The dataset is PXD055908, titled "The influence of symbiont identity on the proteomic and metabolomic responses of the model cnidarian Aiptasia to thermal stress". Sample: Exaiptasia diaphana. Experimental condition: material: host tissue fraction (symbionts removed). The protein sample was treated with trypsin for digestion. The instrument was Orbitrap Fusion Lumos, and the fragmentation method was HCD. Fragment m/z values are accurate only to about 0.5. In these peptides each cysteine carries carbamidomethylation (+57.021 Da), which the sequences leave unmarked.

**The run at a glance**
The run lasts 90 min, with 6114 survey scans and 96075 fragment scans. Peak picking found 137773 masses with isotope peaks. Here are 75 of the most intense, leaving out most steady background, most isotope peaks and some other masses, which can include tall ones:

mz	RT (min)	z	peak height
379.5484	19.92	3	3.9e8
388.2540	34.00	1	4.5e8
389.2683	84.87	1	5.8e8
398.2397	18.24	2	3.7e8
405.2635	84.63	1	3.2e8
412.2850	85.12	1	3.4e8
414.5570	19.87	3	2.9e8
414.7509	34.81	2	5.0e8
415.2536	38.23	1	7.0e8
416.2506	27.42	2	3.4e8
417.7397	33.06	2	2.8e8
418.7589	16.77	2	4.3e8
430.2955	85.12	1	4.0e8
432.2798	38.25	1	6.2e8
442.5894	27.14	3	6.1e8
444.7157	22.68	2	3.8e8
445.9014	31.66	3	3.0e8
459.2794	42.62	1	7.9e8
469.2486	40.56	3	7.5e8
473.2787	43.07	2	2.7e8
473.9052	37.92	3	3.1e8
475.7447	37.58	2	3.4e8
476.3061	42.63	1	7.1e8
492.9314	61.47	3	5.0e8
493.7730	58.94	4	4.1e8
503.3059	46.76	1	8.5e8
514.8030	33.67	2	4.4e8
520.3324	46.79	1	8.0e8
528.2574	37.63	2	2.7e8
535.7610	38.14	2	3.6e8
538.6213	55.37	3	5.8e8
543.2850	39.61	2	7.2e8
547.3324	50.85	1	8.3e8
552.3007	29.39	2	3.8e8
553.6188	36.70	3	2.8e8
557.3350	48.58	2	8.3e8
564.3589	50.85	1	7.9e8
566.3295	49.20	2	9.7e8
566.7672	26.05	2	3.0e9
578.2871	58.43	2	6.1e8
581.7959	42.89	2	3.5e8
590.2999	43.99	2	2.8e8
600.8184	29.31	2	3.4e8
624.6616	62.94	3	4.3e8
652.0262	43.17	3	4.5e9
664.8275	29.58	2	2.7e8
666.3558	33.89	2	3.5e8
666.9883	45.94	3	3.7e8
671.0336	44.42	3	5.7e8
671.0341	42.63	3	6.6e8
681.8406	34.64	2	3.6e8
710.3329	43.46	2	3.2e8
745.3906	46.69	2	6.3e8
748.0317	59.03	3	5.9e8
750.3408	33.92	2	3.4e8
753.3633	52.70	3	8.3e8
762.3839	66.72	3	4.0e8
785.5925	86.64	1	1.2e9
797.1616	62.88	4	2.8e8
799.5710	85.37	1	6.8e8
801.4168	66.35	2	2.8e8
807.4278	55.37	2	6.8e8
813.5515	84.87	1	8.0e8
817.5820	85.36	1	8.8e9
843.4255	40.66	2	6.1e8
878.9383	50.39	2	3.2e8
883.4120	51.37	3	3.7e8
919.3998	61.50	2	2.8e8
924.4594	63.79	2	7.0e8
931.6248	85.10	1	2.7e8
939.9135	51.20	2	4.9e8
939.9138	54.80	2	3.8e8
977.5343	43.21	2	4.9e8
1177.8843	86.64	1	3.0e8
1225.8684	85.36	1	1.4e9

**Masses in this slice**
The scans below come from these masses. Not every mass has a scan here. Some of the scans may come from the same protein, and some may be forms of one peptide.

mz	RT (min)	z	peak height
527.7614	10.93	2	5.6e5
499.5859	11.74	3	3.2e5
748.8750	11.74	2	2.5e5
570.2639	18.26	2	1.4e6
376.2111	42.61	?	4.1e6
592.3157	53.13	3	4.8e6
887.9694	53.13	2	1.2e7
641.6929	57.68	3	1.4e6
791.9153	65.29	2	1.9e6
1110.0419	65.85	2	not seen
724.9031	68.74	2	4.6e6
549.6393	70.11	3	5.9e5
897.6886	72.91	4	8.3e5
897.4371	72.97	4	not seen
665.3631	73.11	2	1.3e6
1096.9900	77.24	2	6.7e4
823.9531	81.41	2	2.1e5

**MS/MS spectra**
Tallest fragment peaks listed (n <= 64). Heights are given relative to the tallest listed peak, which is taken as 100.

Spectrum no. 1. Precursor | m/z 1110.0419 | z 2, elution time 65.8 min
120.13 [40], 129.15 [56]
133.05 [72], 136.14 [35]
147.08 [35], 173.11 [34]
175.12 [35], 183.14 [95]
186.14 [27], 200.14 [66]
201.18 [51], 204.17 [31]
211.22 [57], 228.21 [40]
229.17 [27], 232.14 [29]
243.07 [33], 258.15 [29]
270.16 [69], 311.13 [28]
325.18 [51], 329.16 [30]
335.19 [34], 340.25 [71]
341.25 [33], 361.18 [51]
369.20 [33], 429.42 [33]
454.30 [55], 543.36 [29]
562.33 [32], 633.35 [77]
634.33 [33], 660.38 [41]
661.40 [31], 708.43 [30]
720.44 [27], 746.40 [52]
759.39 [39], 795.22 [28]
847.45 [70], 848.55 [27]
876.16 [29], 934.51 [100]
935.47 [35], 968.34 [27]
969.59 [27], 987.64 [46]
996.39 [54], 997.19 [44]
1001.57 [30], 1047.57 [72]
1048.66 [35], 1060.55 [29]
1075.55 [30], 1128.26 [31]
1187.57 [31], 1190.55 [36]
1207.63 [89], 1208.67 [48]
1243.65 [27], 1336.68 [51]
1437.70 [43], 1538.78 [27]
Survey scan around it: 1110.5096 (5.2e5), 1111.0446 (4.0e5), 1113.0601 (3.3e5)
Assigned peaks: 175.12 -> y1; 200.14 -> a2; 228.21 -> b2; 325.18 -> b3; 335.19 -> y2; 562.33 -> y4; 633.35 -> y5; 634.33 -> y5 isotope; 746.40 -> y6; 847.45 -> y7; 848.55 -> y7 isotope; 934.51 -> y8; 935.47 -> y8 isotope; 1047.57 -> y9; 1048.66 -> y9 isotope; 1207.63 -> y10; 1208.67 -> y10 isotope; 1336.68 -> y11; 1437.70 -> y12; 1538.78 -> y13
Top candidate: NLPIENTTECLSTLANLCR (0.99)

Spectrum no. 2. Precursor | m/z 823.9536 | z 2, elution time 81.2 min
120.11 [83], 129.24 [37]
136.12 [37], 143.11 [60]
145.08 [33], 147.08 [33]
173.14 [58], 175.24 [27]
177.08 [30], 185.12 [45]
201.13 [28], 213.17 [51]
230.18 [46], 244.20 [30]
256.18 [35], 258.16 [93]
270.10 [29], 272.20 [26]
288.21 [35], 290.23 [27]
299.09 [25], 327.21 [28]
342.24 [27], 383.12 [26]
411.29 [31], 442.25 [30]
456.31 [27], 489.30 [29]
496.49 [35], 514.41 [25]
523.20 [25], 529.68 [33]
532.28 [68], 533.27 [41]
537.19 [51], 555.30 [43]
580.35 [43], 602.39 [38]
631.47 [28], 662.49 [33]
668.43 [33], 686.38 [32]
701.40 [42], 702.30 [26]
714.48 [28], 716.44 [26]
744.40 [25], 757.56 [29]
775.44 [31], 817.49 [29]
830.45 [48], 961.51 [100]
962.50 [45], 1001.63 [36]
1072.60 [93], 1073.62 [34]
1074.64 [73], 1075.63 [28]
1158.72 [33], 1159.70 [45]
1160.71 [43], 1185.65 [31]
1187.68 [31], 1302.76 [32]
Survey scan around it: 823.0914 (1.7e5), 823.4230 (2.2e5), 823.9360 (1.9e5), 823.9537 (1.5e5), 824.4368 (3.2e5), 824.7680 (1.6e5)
Assigned peaks: 145.08 -> a2; 147.08 -> y1; 173.14 -> b2; 256.18 -> b3-H2O; 327.21 -> b4-H2O; 442.25 -> b5-H2O; 489.30 -> y4; 555.30 -> b6-H2O; 602.39 -> y5; 686.38 -> b7; 701.40 -> y6; 817.49 -> b8; 830.45 -> y7; 961.51 -> y8; 962.50 -> y8 isotope; 1074.64 -> y9; 1075.63 -> y9 isotope; 1158.72 -> b11; 1187.68 -> y10; 1302.76 -> y11
Top candidate: TATADLLMEVLKDVK (0.99)

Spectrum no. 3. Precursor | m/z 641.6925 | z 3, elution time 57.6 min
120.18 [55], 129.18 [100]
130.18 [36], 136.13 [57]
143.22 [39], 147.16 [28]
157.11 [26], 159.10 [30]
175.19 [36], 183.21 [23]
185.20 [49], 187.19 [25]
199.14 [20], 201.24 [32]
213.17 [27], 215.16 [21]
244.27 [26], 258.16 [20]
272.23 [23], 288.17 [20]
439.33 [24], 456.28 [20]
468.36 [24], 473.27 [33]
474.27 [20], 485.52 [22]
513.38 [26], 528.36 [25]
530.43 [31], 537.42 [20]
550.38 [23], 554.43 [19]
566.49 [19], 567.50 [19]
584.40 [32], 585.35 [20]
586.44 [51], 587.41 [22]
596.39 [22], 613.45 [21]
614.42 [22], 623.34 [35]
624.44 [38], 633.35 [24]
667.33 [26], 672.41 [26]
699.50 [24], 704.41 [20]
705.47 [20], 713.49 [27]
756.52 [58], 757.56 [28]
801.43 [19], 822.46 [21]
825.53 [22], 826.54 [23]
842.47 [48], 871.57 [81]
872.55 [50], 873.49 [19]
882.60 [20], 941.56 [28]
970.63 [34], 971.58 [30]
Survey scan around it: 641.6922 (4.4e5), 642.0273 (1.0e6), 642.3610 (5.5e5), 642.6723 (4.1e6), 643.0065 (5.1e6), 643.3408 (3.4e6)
Assigned peaks: 175.19 -> y1; 185.20 -> a2; 213.17 -> b2; 288.17 -> y2; 439.33 -> b4-NH3; 456.28 -> b4 or y4-NH3; 468.36 -> b9-H2O++; 473.27 -> y4; 584.40 -> b5 or b11++; 586.44 -> y5; 587.41 -> y5 isotope; 699.50 -> y6; 756.52 -> y7; 757.56 -> y7 isotope; 871.57 -> y8; 872.55 -> y8 isotope; 970.63 -> y9
Top candidate: VLKDQPNGTVDGLLNALR (0.99)

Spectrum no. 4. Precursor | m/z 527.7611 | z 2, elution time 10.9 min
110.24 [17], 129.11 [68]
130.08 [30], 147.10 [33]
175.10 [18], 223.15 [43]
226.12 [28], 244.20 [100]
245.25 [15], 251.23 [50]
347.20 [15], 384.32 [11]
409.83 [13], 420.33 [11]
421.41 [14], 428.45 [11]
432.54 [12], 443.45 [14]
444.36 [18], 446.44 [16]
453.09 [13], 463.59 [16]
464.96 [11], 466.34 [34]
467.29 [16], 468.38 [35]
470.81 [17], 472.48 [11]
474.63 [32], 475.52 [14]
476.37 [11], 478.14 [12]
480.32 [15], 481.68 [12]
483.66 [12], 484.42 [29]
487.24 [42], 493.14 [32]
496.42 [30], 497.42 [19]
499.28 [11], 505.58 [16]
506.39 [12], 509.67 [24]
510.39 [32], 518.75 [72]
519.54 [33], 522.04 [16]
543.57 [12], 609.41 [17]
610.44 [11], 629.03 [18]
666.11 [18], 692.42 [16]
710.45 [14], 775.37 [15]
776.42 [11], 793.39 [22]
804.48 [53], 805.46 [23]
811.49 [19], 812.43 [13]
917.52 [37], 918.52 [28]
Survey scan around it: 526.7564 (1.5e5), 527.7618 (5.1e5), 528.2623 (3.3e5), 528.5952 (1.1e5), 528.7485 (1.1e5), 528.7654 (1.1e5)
Assigned peaks: 129.11 -> y1-H2O; 147.10 -> y1; 223.15 -> a2; 244.20 -> y2; 251.23 -> b2; 347.20 -> b3-H2O; 480.32 -> b4; 518.75 -> p-H2O++; 609.41 -> b5; 692.42 -> b6-H2O; 710.45 -> b6; 793.39 -> b7-H2O; 804.48 -> y7; 805.46 -> y7 isotope; 811.49 -> b7; 812.43 -> b7 isotope; 917.52 -> y8
Top candidate: HLNDETTPK (0.99)

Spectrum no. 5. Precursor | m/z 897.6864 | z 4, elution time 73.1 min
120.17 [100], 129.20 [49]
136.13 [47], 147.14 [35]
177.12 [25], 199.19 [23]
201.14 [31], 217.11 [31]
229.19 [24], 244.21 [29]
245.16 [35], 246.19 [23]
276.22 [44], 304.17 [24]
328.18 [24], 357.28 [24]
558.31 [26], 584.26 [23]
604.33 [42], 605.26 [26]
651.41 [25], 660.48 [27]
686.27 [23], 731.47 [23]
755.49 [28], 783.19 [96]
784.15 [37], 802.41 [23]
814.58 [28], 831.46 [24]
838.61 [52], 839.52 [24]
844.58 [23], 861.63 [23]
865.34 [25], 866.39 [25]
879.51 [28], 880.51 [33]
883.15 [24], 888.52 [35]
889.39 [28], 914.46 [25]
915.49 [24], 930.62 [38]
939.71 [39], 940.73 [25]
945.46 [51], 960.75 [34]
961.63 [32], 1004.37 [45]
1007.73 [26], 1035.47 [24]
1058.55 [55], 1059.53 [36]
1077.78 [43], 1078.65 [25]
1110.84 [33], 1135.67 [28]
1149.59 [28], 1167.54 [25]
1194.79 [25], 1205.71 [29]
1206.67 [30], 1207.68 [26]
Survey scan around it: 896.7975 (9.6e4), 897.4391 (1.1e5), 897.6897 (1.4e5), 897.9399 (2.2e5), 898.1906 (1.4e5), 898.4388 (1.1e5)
Assigned peaks: 120.17 -> Imm-F; 129.20 -> y1-H2O; 136.13 -> Imm-Y; 147.14 -> y1; 217.11 -> a2; 229.19 -> y2-NH3; 245.16 -> b2; 328.18 -> b3-H2O; 651.41 -> y5; 731.47 -> b7; 783.19 -> y13++; 802.41 -> a8; 879.51 -> y7; 939.71 -> y16++; 945.46 -> b9; 1004.37 -> y17++; 1007.73 -> y8; 1058.55 -> b10; 1059.53 -> b10 isotope; 1077.78 -> y18++; 1110.84 -> b20++; 1205.71 -> b11
Top candidate: DETEAGKVDIFLDFENAQPTETEKEVYEIVK isolated at M+1 (0.40) / DETEAGKVDIFLDFEN(deam)AQPTETEKEVYEIVK (0.35) / DETEAGKVDIFLDFENAQ(deam)PTETEKEVYEIVK (0.20)

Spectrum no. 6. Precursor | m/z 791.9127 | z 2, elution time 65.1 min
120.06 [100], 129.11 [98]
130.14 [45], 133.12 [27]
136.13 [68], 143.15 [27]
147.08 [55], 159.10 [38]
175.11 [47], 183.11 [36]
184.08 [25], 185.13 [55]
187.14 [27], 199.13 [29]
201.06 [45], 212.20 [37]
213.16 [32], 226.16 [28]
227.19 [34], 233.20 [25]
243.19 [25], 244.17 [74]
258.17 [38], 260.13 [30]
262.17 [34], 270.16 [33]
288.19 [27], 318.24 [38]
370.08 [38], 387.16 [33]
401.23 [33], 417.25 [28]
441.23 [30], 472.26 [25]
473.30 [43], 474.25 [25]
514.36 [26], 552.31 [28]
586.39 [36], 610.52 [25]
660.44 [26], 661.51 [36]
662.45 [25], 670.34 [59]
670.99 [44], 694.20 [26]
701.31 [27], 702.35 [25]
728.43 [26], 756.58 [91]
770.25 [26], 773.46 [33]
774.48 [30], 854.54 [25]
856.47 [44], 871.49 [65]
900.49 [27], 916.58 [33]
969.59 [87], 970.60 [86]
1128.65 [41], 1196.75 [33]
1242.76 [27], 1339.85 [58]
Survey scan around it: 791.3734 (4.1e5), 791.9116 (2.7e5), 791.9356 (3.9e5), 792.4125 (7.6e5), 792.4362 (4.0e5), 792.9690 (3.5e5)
Relative to scan 3, the neutral mass is about 340.24 Da lighter. Shared peaks include scan 3's y1, y2, y4, y5, y7, y8 and y9.
Assigned peaks: 175.11 -> y1; 226.16 -> b2-H2O; 244.17 -> b2; 270.16 -> y2-H2O; 288.19 -> y2; 473.30 -> y4; 586.39 -> y5; 670.34 -> y13++; 756.58 -> y7; 854.54 -> y8-NH3; 871.49 -> y8; 970.60 -> y9; 1128.65 -> y11; 1242.76 -> y12; 1339.85 -> y13
Top candidate: DQPNGTVDGLLNALR (0.99)

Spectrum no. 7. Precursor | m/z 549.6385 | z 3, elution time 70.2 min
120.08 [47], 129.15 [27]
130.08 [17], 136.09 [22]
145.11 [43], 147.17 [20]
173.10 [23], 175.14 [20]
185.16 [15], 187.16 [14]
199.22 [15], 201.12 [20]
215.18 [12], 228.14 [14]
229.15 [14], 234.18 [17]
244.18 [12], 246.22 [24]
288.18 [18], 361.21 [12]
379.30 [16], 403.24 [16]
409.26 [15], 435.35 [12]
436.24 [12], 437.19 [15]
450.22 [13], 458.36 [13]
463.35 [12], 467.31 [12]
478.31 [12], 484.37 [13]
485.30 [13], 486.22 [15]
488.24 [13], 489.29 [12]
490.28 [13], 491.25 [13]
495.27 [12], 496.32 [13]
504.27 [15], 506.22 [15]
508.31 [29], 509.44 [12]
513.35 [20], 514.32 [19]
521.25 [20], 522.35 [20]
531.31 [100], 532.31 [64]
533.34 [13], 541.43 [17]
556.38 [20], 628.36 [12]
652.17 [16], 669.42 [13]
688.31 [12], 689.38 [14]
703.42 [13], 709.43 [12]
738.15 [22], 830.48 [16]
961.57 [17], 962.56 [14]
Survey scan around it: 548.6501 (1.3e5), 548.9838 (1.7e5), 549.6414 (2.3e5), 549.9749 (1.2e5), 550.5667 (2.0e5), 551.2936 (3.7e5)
The same neutral mass as scan 2, in a different charge state, but 11 min earlier. Shared peaks include scan 2's b2, y1, y7 and y8.
Assigned peaks: 129.15 -> y1-H2O; 145.11 -> a2; 147.17 -> y1; 173.10 -> b2; 229.15 -> y2-NH3; 246.22 -> y2; 361.21 -> y3; 409.26 -> b8++; 652.17 -> y11++; 738.15 -> y13++; 830.48 -> y7; 961.57 -> y8
Top candidate: TATADLLMEVLKDVK (0.90)

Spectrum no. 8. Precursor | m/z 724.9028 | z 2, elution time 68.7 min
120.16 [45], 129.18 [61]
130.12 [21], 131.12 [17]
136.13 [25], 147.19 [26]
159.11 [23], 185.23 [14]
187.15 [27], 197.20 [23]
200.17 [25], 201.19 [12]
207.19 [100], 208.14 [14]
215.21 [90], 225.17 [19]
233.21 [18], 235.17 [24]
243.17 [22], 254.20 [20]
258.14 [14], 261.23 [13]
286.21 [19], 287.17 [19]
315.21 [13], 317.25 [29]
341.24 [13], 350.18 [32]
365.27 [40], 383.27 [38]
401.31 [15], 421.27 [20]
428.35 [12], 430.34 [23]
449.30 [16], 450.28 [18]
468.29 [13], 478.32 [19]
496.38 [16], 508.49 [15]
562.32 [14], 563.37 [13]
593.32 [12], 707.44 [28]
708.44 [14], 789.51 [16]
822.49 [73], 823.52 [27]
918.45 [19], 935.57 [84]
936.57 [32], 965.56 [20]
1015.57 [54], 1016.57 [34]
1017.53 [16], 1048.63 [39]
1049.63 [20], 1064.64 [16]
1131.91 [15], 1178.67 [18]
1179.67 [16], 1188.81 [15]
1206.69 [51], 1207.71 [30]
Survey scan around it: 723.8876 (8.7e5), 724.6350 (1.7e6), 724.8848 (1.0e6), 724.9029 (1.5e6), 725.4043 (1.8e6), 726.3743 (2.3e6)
Assigned peaks: 129.18 -> y1-H2O; 136.13 -> Imm-Y; 147.19 -> y1; 215.21 -> a2; 225.17 -> b2-H2O; 243.17 -> b2; 317.25 -> y3; 383.27 -> b4-H2O; 401.31 -> b4; 430.34 -> y4; 468.29 -> y8++; 496.38 -> b5-H2O; 593.32 -> y5; 707.44 -> y6; 708.44 -> y6 isotope; 822.49 -> y7; 823.52 -> y7 isotope; 935.57 -> y8; 936.57 -> y8 isotope; 1048.63 -> y9; 1049.63 -> y9 isotope; 1206.69 -> y11; 1207.71 -> y11 isotope
Top candidate: EIGTLIDNYLGLK (0.99)

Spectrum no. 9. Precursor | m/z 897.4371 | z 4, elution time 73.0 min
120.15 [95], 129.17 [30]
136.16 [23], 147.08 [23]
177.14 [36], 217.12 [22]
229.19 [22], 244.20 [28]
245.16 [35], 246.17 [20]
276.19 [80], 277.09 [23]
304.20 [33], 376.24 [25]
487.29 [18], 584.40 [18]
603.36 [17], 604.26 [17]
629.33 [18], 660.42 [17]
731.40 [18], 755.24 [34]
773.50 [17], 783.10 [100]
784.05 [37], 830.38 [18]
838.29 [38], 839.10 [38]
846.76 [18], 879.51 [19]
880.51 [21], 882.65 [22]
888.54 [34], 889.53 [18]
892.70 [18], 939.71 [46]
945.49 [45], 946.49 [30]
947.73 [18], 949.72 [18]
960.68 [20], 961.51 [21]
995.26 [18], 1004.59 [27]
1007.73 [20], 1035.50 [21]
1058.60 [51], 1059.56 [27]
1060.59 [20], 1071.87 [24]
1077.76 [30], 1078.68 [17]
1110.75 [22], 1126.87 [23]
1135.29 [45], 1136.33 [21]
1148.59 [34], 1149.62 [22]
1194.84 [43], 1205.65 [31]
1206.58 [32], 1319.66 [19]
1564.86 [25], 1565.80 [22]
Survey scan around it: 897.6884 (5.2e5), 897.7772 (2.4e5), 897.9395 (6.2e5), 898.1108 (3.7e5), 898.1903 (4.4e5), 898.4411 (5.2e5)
Assigned peaks: 120.15 -> Imm-F; 129.17 -> y1-H2O; 136.16 -> Imm-Y; 147.08 -> y1; 217.12 -> a2; 229.19 -> y2-NH3; 245.16 -> b2; 603.36 -> b6 or b11++; 731.40 -> b7; 783.10 -> y13++; 830.38 -> b8; 879.51 -> y7; 882.65 -> y15++; 939.71 -> y16++; 945.49 -> b9; 946.49 -> b9 isotope; 995.26 -> y17-H2O++; 1007.73 -> y8; 1058.60 -> b10; 1059.56 -> b10 isotope; 1077.76 -> y18++; 1135.29 -> y19++; 1205.65 -> b11; 1564.86 -> y13; 1565.80 -> y13 isotope
Top candidate: DETEAGKVDIFLDFENAQPTETEKEVYEIVK (0.99)

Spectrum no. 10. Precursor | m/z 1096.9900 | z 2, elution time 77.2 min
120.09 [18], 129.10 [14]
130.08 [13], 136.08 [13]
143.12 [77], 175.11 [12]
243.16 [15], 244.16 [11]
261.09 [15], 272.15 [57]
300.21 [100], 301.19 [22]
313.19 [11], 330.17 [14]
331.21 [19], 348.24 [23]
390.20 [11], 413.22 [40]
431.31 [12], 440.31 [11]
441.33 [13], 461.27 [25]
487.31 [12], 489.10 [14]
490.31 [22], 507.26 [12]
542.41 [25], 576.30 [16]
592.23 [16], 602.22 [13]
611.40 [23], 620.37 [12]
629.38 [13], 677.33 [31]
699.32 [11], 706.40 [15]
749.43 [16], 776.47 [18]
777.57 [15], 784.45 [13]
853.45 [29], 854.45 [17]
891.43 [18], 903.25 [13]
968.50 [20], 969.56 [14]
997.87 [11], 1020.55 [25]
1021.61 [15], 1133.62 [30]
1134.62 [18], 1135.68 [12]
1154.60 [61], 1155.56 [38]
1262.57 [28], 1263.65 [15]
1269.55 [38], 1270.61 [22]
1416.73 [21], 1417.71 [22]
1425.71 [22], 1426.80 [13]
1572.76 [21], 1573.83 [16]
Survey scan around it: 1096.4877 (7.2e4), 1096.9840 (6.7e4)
Assigned peaks: 120.09 -> Imm-F; 129.10 -> y1-H2O; 136.08 -> Imm-Y; 175.11 -> a2; 243.16 -> y2-H2O; 261.09 -> y2; 272.15 -> b3-H2O; 330.17 -> y3-H2O; 331.21 -> y3-NH3; 348.24 -> y3; 461.27 -> y4; 489.10 -> b5-H2O; 507.26 -> b5; 576.30 -> y5; 592.23 -> a6; 602.22 -> b6-H2O; 620.37 -> b6; 677.33 -> y6; 776.47 -> y7; 891.43 -> y8; 1020.55 -> y9; 1021.61 -> y9 isotope; 1133.62 -> y10; 1134.62 -> y10 isotope; 1154.60 -> b10-H2O; 1155.56 -> b10-H2O isotope; 1262.57 -> y11; 1263.65 -> y11 isotope; 1416.73 -> b12; 1417.71 -> b12 isotope; 1425.71 -> y12; 1426.80 -> y12 isotope; 1572.76 -> y13; 1573.83 -> y13 isotope
Top candidate: DSSCGIFYELEDVTDLSNK isolated at M+1 (0.99)

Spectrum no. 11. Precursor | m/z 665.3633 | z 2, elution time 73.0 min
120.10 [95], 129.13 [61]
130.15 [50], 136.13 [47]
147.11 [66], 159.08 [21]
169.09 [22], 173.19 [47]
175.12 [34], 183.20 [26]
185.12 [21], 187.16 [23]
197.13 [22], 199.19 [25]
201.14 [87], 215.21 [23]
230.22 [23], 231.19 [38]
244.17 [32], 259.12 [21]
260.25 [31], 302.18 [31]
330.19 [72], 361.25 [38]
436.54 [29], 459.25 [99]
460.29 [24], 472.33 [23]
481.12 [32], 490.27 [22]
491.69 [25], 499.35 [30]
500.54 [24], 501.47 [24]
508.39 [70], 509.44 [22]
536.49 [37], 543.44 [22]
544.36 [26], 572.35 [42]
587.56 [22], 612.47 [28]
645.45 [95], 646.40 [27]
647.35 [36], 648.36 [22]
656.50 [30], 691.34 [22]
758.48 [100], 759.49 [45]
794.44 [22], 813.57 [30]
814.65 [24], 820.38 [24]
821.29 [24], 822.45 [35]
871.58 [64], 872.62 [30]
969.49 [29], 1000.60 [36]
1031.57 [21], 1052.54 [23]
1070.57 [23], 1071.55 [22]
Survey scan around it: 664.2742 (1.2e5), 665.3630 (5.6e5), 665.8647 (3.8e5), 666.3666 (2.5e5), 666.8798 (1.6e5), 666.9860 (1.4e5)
Assigned peaks: 120.10 -> Imm-F; 129.13 -> y1-H2O; 147.11 -> y1; 231.19 -> a2; 259.12 -> b2; 260.25 -> y2; 302.18 -> a3; 330.19 -> b3; 361.25 -> y3; 436.54 -> y7++; 459.25 -> b4; 460.29 -> b4 isotope; 490.27 -> y4-H2O; 508.39 -> y4; 509.44 -> y4 isotope; 536.49 -> y9++; 544.36 -> a5; 572.35 -> b5; 645.45 -> y5; 646.40 -> y5 isotope; 656.50 -> p-H2O++; 758.48 -> y6; 759.49 -> y6 isotope; 794.44 -> a7; 822.45 -> b7; 871.58 -> y7; 872.62 -> y7 isotope; 969.49 -> b8; 1000.60 -> y8; 1052.54 -> b9-H2O; 1070.57 -> b9
Top candidate: (pyro)-QFAEILHFTLK (0.99)

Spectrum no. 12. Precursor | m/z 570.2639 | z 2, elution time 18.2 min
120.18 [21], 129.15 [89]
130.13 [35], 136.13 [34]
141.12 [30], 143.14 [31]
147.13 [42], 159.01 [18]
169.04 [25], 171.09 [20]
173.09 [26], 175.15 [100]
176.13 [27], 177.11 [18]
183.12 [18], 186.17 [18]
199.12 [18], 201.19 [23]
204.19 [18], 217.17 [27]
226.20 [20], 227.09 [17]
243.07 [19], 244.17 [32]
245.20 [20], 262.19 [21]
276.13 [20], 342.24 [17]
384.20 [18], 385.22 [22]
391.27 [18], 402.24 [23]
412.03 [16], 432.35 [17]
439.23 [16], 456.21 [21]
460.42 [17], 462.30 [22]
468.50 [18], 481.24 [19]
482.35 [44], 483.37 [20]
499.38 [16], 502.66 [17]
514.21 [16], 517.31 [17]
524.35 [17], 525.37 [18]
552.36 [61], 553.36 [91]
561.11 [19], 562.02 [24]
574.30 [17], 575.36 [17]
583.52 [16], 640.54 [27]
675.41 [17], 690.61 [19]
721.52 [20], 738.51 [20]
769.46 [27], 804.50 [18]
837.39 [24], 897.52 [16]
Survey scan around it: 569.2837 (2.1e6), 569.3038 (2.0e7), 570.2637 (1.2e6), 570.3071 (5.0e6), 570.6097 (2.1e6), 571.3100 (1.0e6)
Assigned peaks: 129.15 -> y1-H2O; 136.13 -> Imm-Y; 141.12 -> b2-H2O; 147.13 -> y1; 159.01 -> b2; 262.19 -> y2; 384.20 -> b4-H2O; 385.22 -> b4-NH3; 391.27 -> y3; 402.24 -> b4; 462.30 -> y4; 738.51 -> y6
Top candidate: TGENYIAEDK (0.99)

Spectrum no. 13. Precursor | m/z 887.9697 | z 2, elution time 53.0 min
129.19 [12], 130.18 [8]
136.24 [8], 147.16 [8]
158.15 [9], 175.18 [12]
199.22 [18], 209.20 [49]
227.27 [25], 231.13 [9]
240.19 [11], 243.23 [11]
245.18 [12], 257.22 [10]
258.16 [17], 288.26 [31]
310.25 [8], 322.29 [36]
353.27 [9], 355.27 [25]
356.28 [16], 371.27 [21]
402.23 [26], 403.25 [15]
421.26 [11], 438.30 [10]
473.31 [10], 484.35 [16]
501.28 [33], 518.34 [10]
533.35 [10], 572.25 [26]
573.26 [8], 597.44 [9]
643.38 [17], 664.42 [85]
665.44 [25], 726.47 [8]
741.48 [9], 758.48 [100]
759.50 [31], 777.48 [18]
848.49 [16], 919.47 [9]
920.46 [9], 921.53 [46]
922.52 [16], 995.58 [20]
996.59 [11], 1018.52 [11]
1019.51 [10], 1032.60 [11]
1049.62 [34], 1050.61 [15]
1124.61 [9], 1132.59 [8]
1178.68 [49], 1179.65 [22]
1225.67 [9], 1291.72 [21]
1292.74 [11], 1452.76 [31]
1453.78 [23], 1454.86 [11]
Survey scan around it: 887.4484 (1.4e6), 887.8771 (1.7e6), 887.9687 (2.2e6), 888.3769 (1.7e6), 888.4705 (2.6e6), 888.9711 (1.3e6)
Assigned peaks: 136.24 -> Imm-Y; 158.15 -> y1-NH3; 175.18 -> y1; 199.22 -> a2; 209.20 -> b2-H2O; 227.27 -> b2; 288.26 -> y2; 356.28 -> b3; 484.35 -> b4; 533.35 -> y5; 597.44 -> b5; 643.38 -> y7-H2O; 726.47 -> b6; 741.48 -> y8-NH3; 758.48 -> y8; 759.50 -> y8 isotope; 921.53 -> y9; 922.52 -> y9 isotope; 1032.60 -> y10-NH3; 1049.62 -> y10; 1050.61 -> y10 isotope; 1178.68 -> y11; 1179.65 -> y11 isotope; 1225.67 -> b11-NH3; 1291.72 -> y12; 1292.74 -> y12 isotope
Top candidate: ILEQLEQYPGASSAIR (0.99)

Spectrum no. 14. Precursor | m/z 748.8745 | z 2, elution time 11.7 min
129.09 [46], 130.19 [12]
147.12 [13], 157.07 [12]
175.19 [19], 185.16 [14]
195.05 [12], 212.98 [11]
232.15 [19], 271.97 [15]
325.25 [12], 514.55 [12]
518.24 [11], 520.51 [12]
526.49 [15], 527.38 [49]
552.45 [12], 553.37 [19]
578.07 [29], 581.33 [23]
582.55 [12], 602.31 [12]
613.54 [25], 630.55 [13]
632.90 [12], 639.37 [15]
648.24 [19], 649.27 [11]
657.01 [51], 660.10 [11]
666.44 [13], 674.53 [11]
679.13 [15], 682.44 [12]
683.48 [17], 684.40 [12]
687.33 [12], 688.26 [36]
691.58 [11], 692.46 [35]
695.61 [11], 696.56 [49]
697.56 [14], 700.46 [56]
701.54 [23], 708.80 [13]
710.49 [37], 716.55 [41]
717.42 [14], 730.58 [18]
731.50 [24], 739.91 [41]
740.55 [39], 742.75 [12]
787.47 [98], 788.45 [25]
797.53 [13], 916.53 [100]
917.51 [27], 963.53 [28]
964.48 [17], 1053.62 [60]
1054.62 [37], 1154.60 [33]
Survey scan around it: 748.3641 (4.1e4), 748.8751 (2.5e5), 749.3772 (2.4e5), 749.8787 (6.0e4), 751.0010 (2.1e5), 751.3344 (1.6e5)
Assigned peaks: 175.19 -> y1; 185.16 -> b2; 325.25 -> b4-H2O; 527.38 -> y9++; 553.37 -> a6; 578.07 -> y10++; 581.33 -> b6; 613.54 -> y11++; 657.01 -> y12++; 682.44 -> y6-H2O or a7; 683.48 -> y6-NH3 or y13-H2O++; 692.46 -> y13++ or b7-H2O; 700.46 -> y6; 701.54 -> y6 isotope; 710.49 -> b7; 739.91 -> p-H2O++; 787.47 -> y7; 788.45 -> y7 isotope; 797.53 -> b8; 916.53 -> y8; 917.51 -> y8 isotope; 1053.62 -> y9; 1054.62 -> y9 isotope; 1154.60 -> y10
Top candidate: LASATHESPQQTAR (0.99)

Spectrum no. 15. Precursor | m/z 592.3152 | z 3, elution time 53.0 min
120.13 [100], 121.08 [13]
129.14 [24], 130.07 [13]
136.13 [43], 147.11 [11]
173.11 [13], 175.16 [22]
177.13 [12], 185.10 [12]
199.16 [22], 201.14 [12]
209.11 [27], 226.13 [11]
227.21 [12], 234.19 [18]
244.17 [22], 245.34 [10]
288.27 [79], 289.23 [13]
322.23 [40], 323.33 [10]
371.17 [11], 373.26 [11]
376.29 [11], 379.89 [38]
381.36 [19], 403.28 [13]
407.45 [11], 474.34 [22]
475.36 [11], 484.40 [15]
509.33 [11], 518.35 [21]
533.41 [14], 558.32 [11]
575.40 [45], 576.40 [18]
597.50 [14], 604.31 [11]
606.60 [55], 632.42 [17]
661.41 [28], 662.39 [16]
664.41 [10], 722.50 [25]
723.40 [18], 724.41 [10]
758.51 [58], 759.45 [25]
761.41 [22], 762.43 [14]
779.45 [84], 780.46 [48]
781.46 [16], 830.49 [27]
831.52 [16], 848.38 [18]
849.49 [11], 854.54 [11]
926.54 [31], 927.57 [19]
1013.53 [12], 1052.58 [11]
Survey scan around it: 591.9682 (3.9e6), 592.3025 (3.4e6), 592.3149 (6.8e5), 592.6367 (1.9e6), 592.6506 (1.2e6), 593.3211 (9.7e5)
The same neutral mass as scan 13, in a different charge state and at about the same time. Recurring here: scan 13's b2, b4, b5, y1, y2, y5 and y8.
Assigned peaks: 136.13 -> Imm-Y; 175.16 -> y1; 199.16 -> a2; 209.11 -> b2-H2O; 227.21 -> b2; 288.27 -> y2; 379.89 -> y8++; 484.40 -> b4; 509.33 -> b8++; 533.41 -> y5; 597.50 -> b5; 604.31 -> y6; 661.41 -> y7; 662.39 -> y7 isotope; 758.51 -> y8; 759.45 -> y8 isotope; 854.54 -> b7
Top candidate: ILEQLEQYPGASSAIR (0.99)

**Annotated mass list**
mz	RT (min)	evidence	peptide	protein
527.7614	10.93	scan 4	HLNDETTPK	CYRIA/CYRIB Rac1 binding domain-containing protein (A0A913XTP9)
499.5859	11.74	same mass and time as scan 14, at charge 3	LASATHESPQQTAR	Actin interacting protein 3-like C-terminal domain-containing protein (A0A913Y0X9)
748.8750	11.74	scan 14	LASATHESPQQTAR	Actin interacting protein 3-like C-terminal domain-containing protein (A0A913Y0X9)
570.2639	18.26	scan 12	TGENYIAEDK	Uncharacterized protein (A0A913X9U8)
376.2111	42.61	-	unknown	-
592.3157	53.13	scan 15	ILEQLEQYPGASSAIR	CYRIA/CYRIB Rac1 binding domain-containing protein (A0A913XTP9)
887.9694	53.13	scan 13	ILEQLEQYPGASSAIR	CYRIA/CYRIB Rac1 binding domain-containing protein (A0A913XTP9)
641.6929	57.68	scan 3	VLKDQPNGTVDGLLNALR	CYRIA/CYRIB Rac1 binding domain-containing protein (A0A913XTP9)
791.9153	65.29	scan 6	DQPNGTVDGLLNALR	CYRIA/CYRIB Rac1 binding domain-containing protein (A0A913XTP9)
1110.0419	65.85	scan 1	NLPIENTTECLSTLANLCR	CYRIA/CYRIB Rac1 binding domain-containing protein (A0A913XTP9)
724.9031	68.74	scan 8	EIGTLIDNYLGLK	Uncharacterized protein (A0A913X9U8)
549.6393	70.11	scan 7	TATADLLMEVLKDVK	Uncharacterized protein (A0A913X9U8)
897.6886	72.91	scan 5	DETEAGKVDIFLDFENAQPTETEKEVYEIVK isolated at M+1 (uncertain)	CYRIA/CYRIB Rac1 binding domain-containing protein (A0A913XTP9)
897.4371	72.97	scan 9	DETEAGKVDIFLDFENAQPTETEKEVYEIVK	CYRIA/CYRIB Rac1 binding domain-containing protein (A0A913XTP9)
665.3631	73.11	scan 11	(pyro)-QFAEILHFTLK	CYRIA/CYRIB Rac1 binding domain-containing protein (A0A913XTP9)
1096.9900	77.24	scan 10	DSSCGIFYELEDVTDLSNK isolated at M+1	Actin interacting protein 3-like C-terminal domain-containing protein (A0A913Y0X9)
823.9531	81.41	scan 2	TATADLLMEVLKDVK	Uncharacterized protein (A0A913X9U8)

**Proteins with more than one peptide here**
- Scans 1, 3, 4, 5, 6, 9, 11, 13 and 15: 7 peptides of CYRIA/CYRIB Rac1 binding domain-containing protein (A0A913XTP9). These scans cover residues 11-41, 50-65, 132-142, 214-232, 287-304 and 309-317 of its 325 residues.
- Scans 2, 7, 8 and 12: 3 peptides of Uncharacterized protein (A0A913X9U8). These scans cover residues 369-383, 400-412 and 490-499 of its 627 residues.
- Scans 10 and 14: 2 peptides of Actin interacting protein 3-like C-terminal domain-containing protein (A0A913Y0X9). These scans cover residues 242-260 and 605-618 of its 801 residues.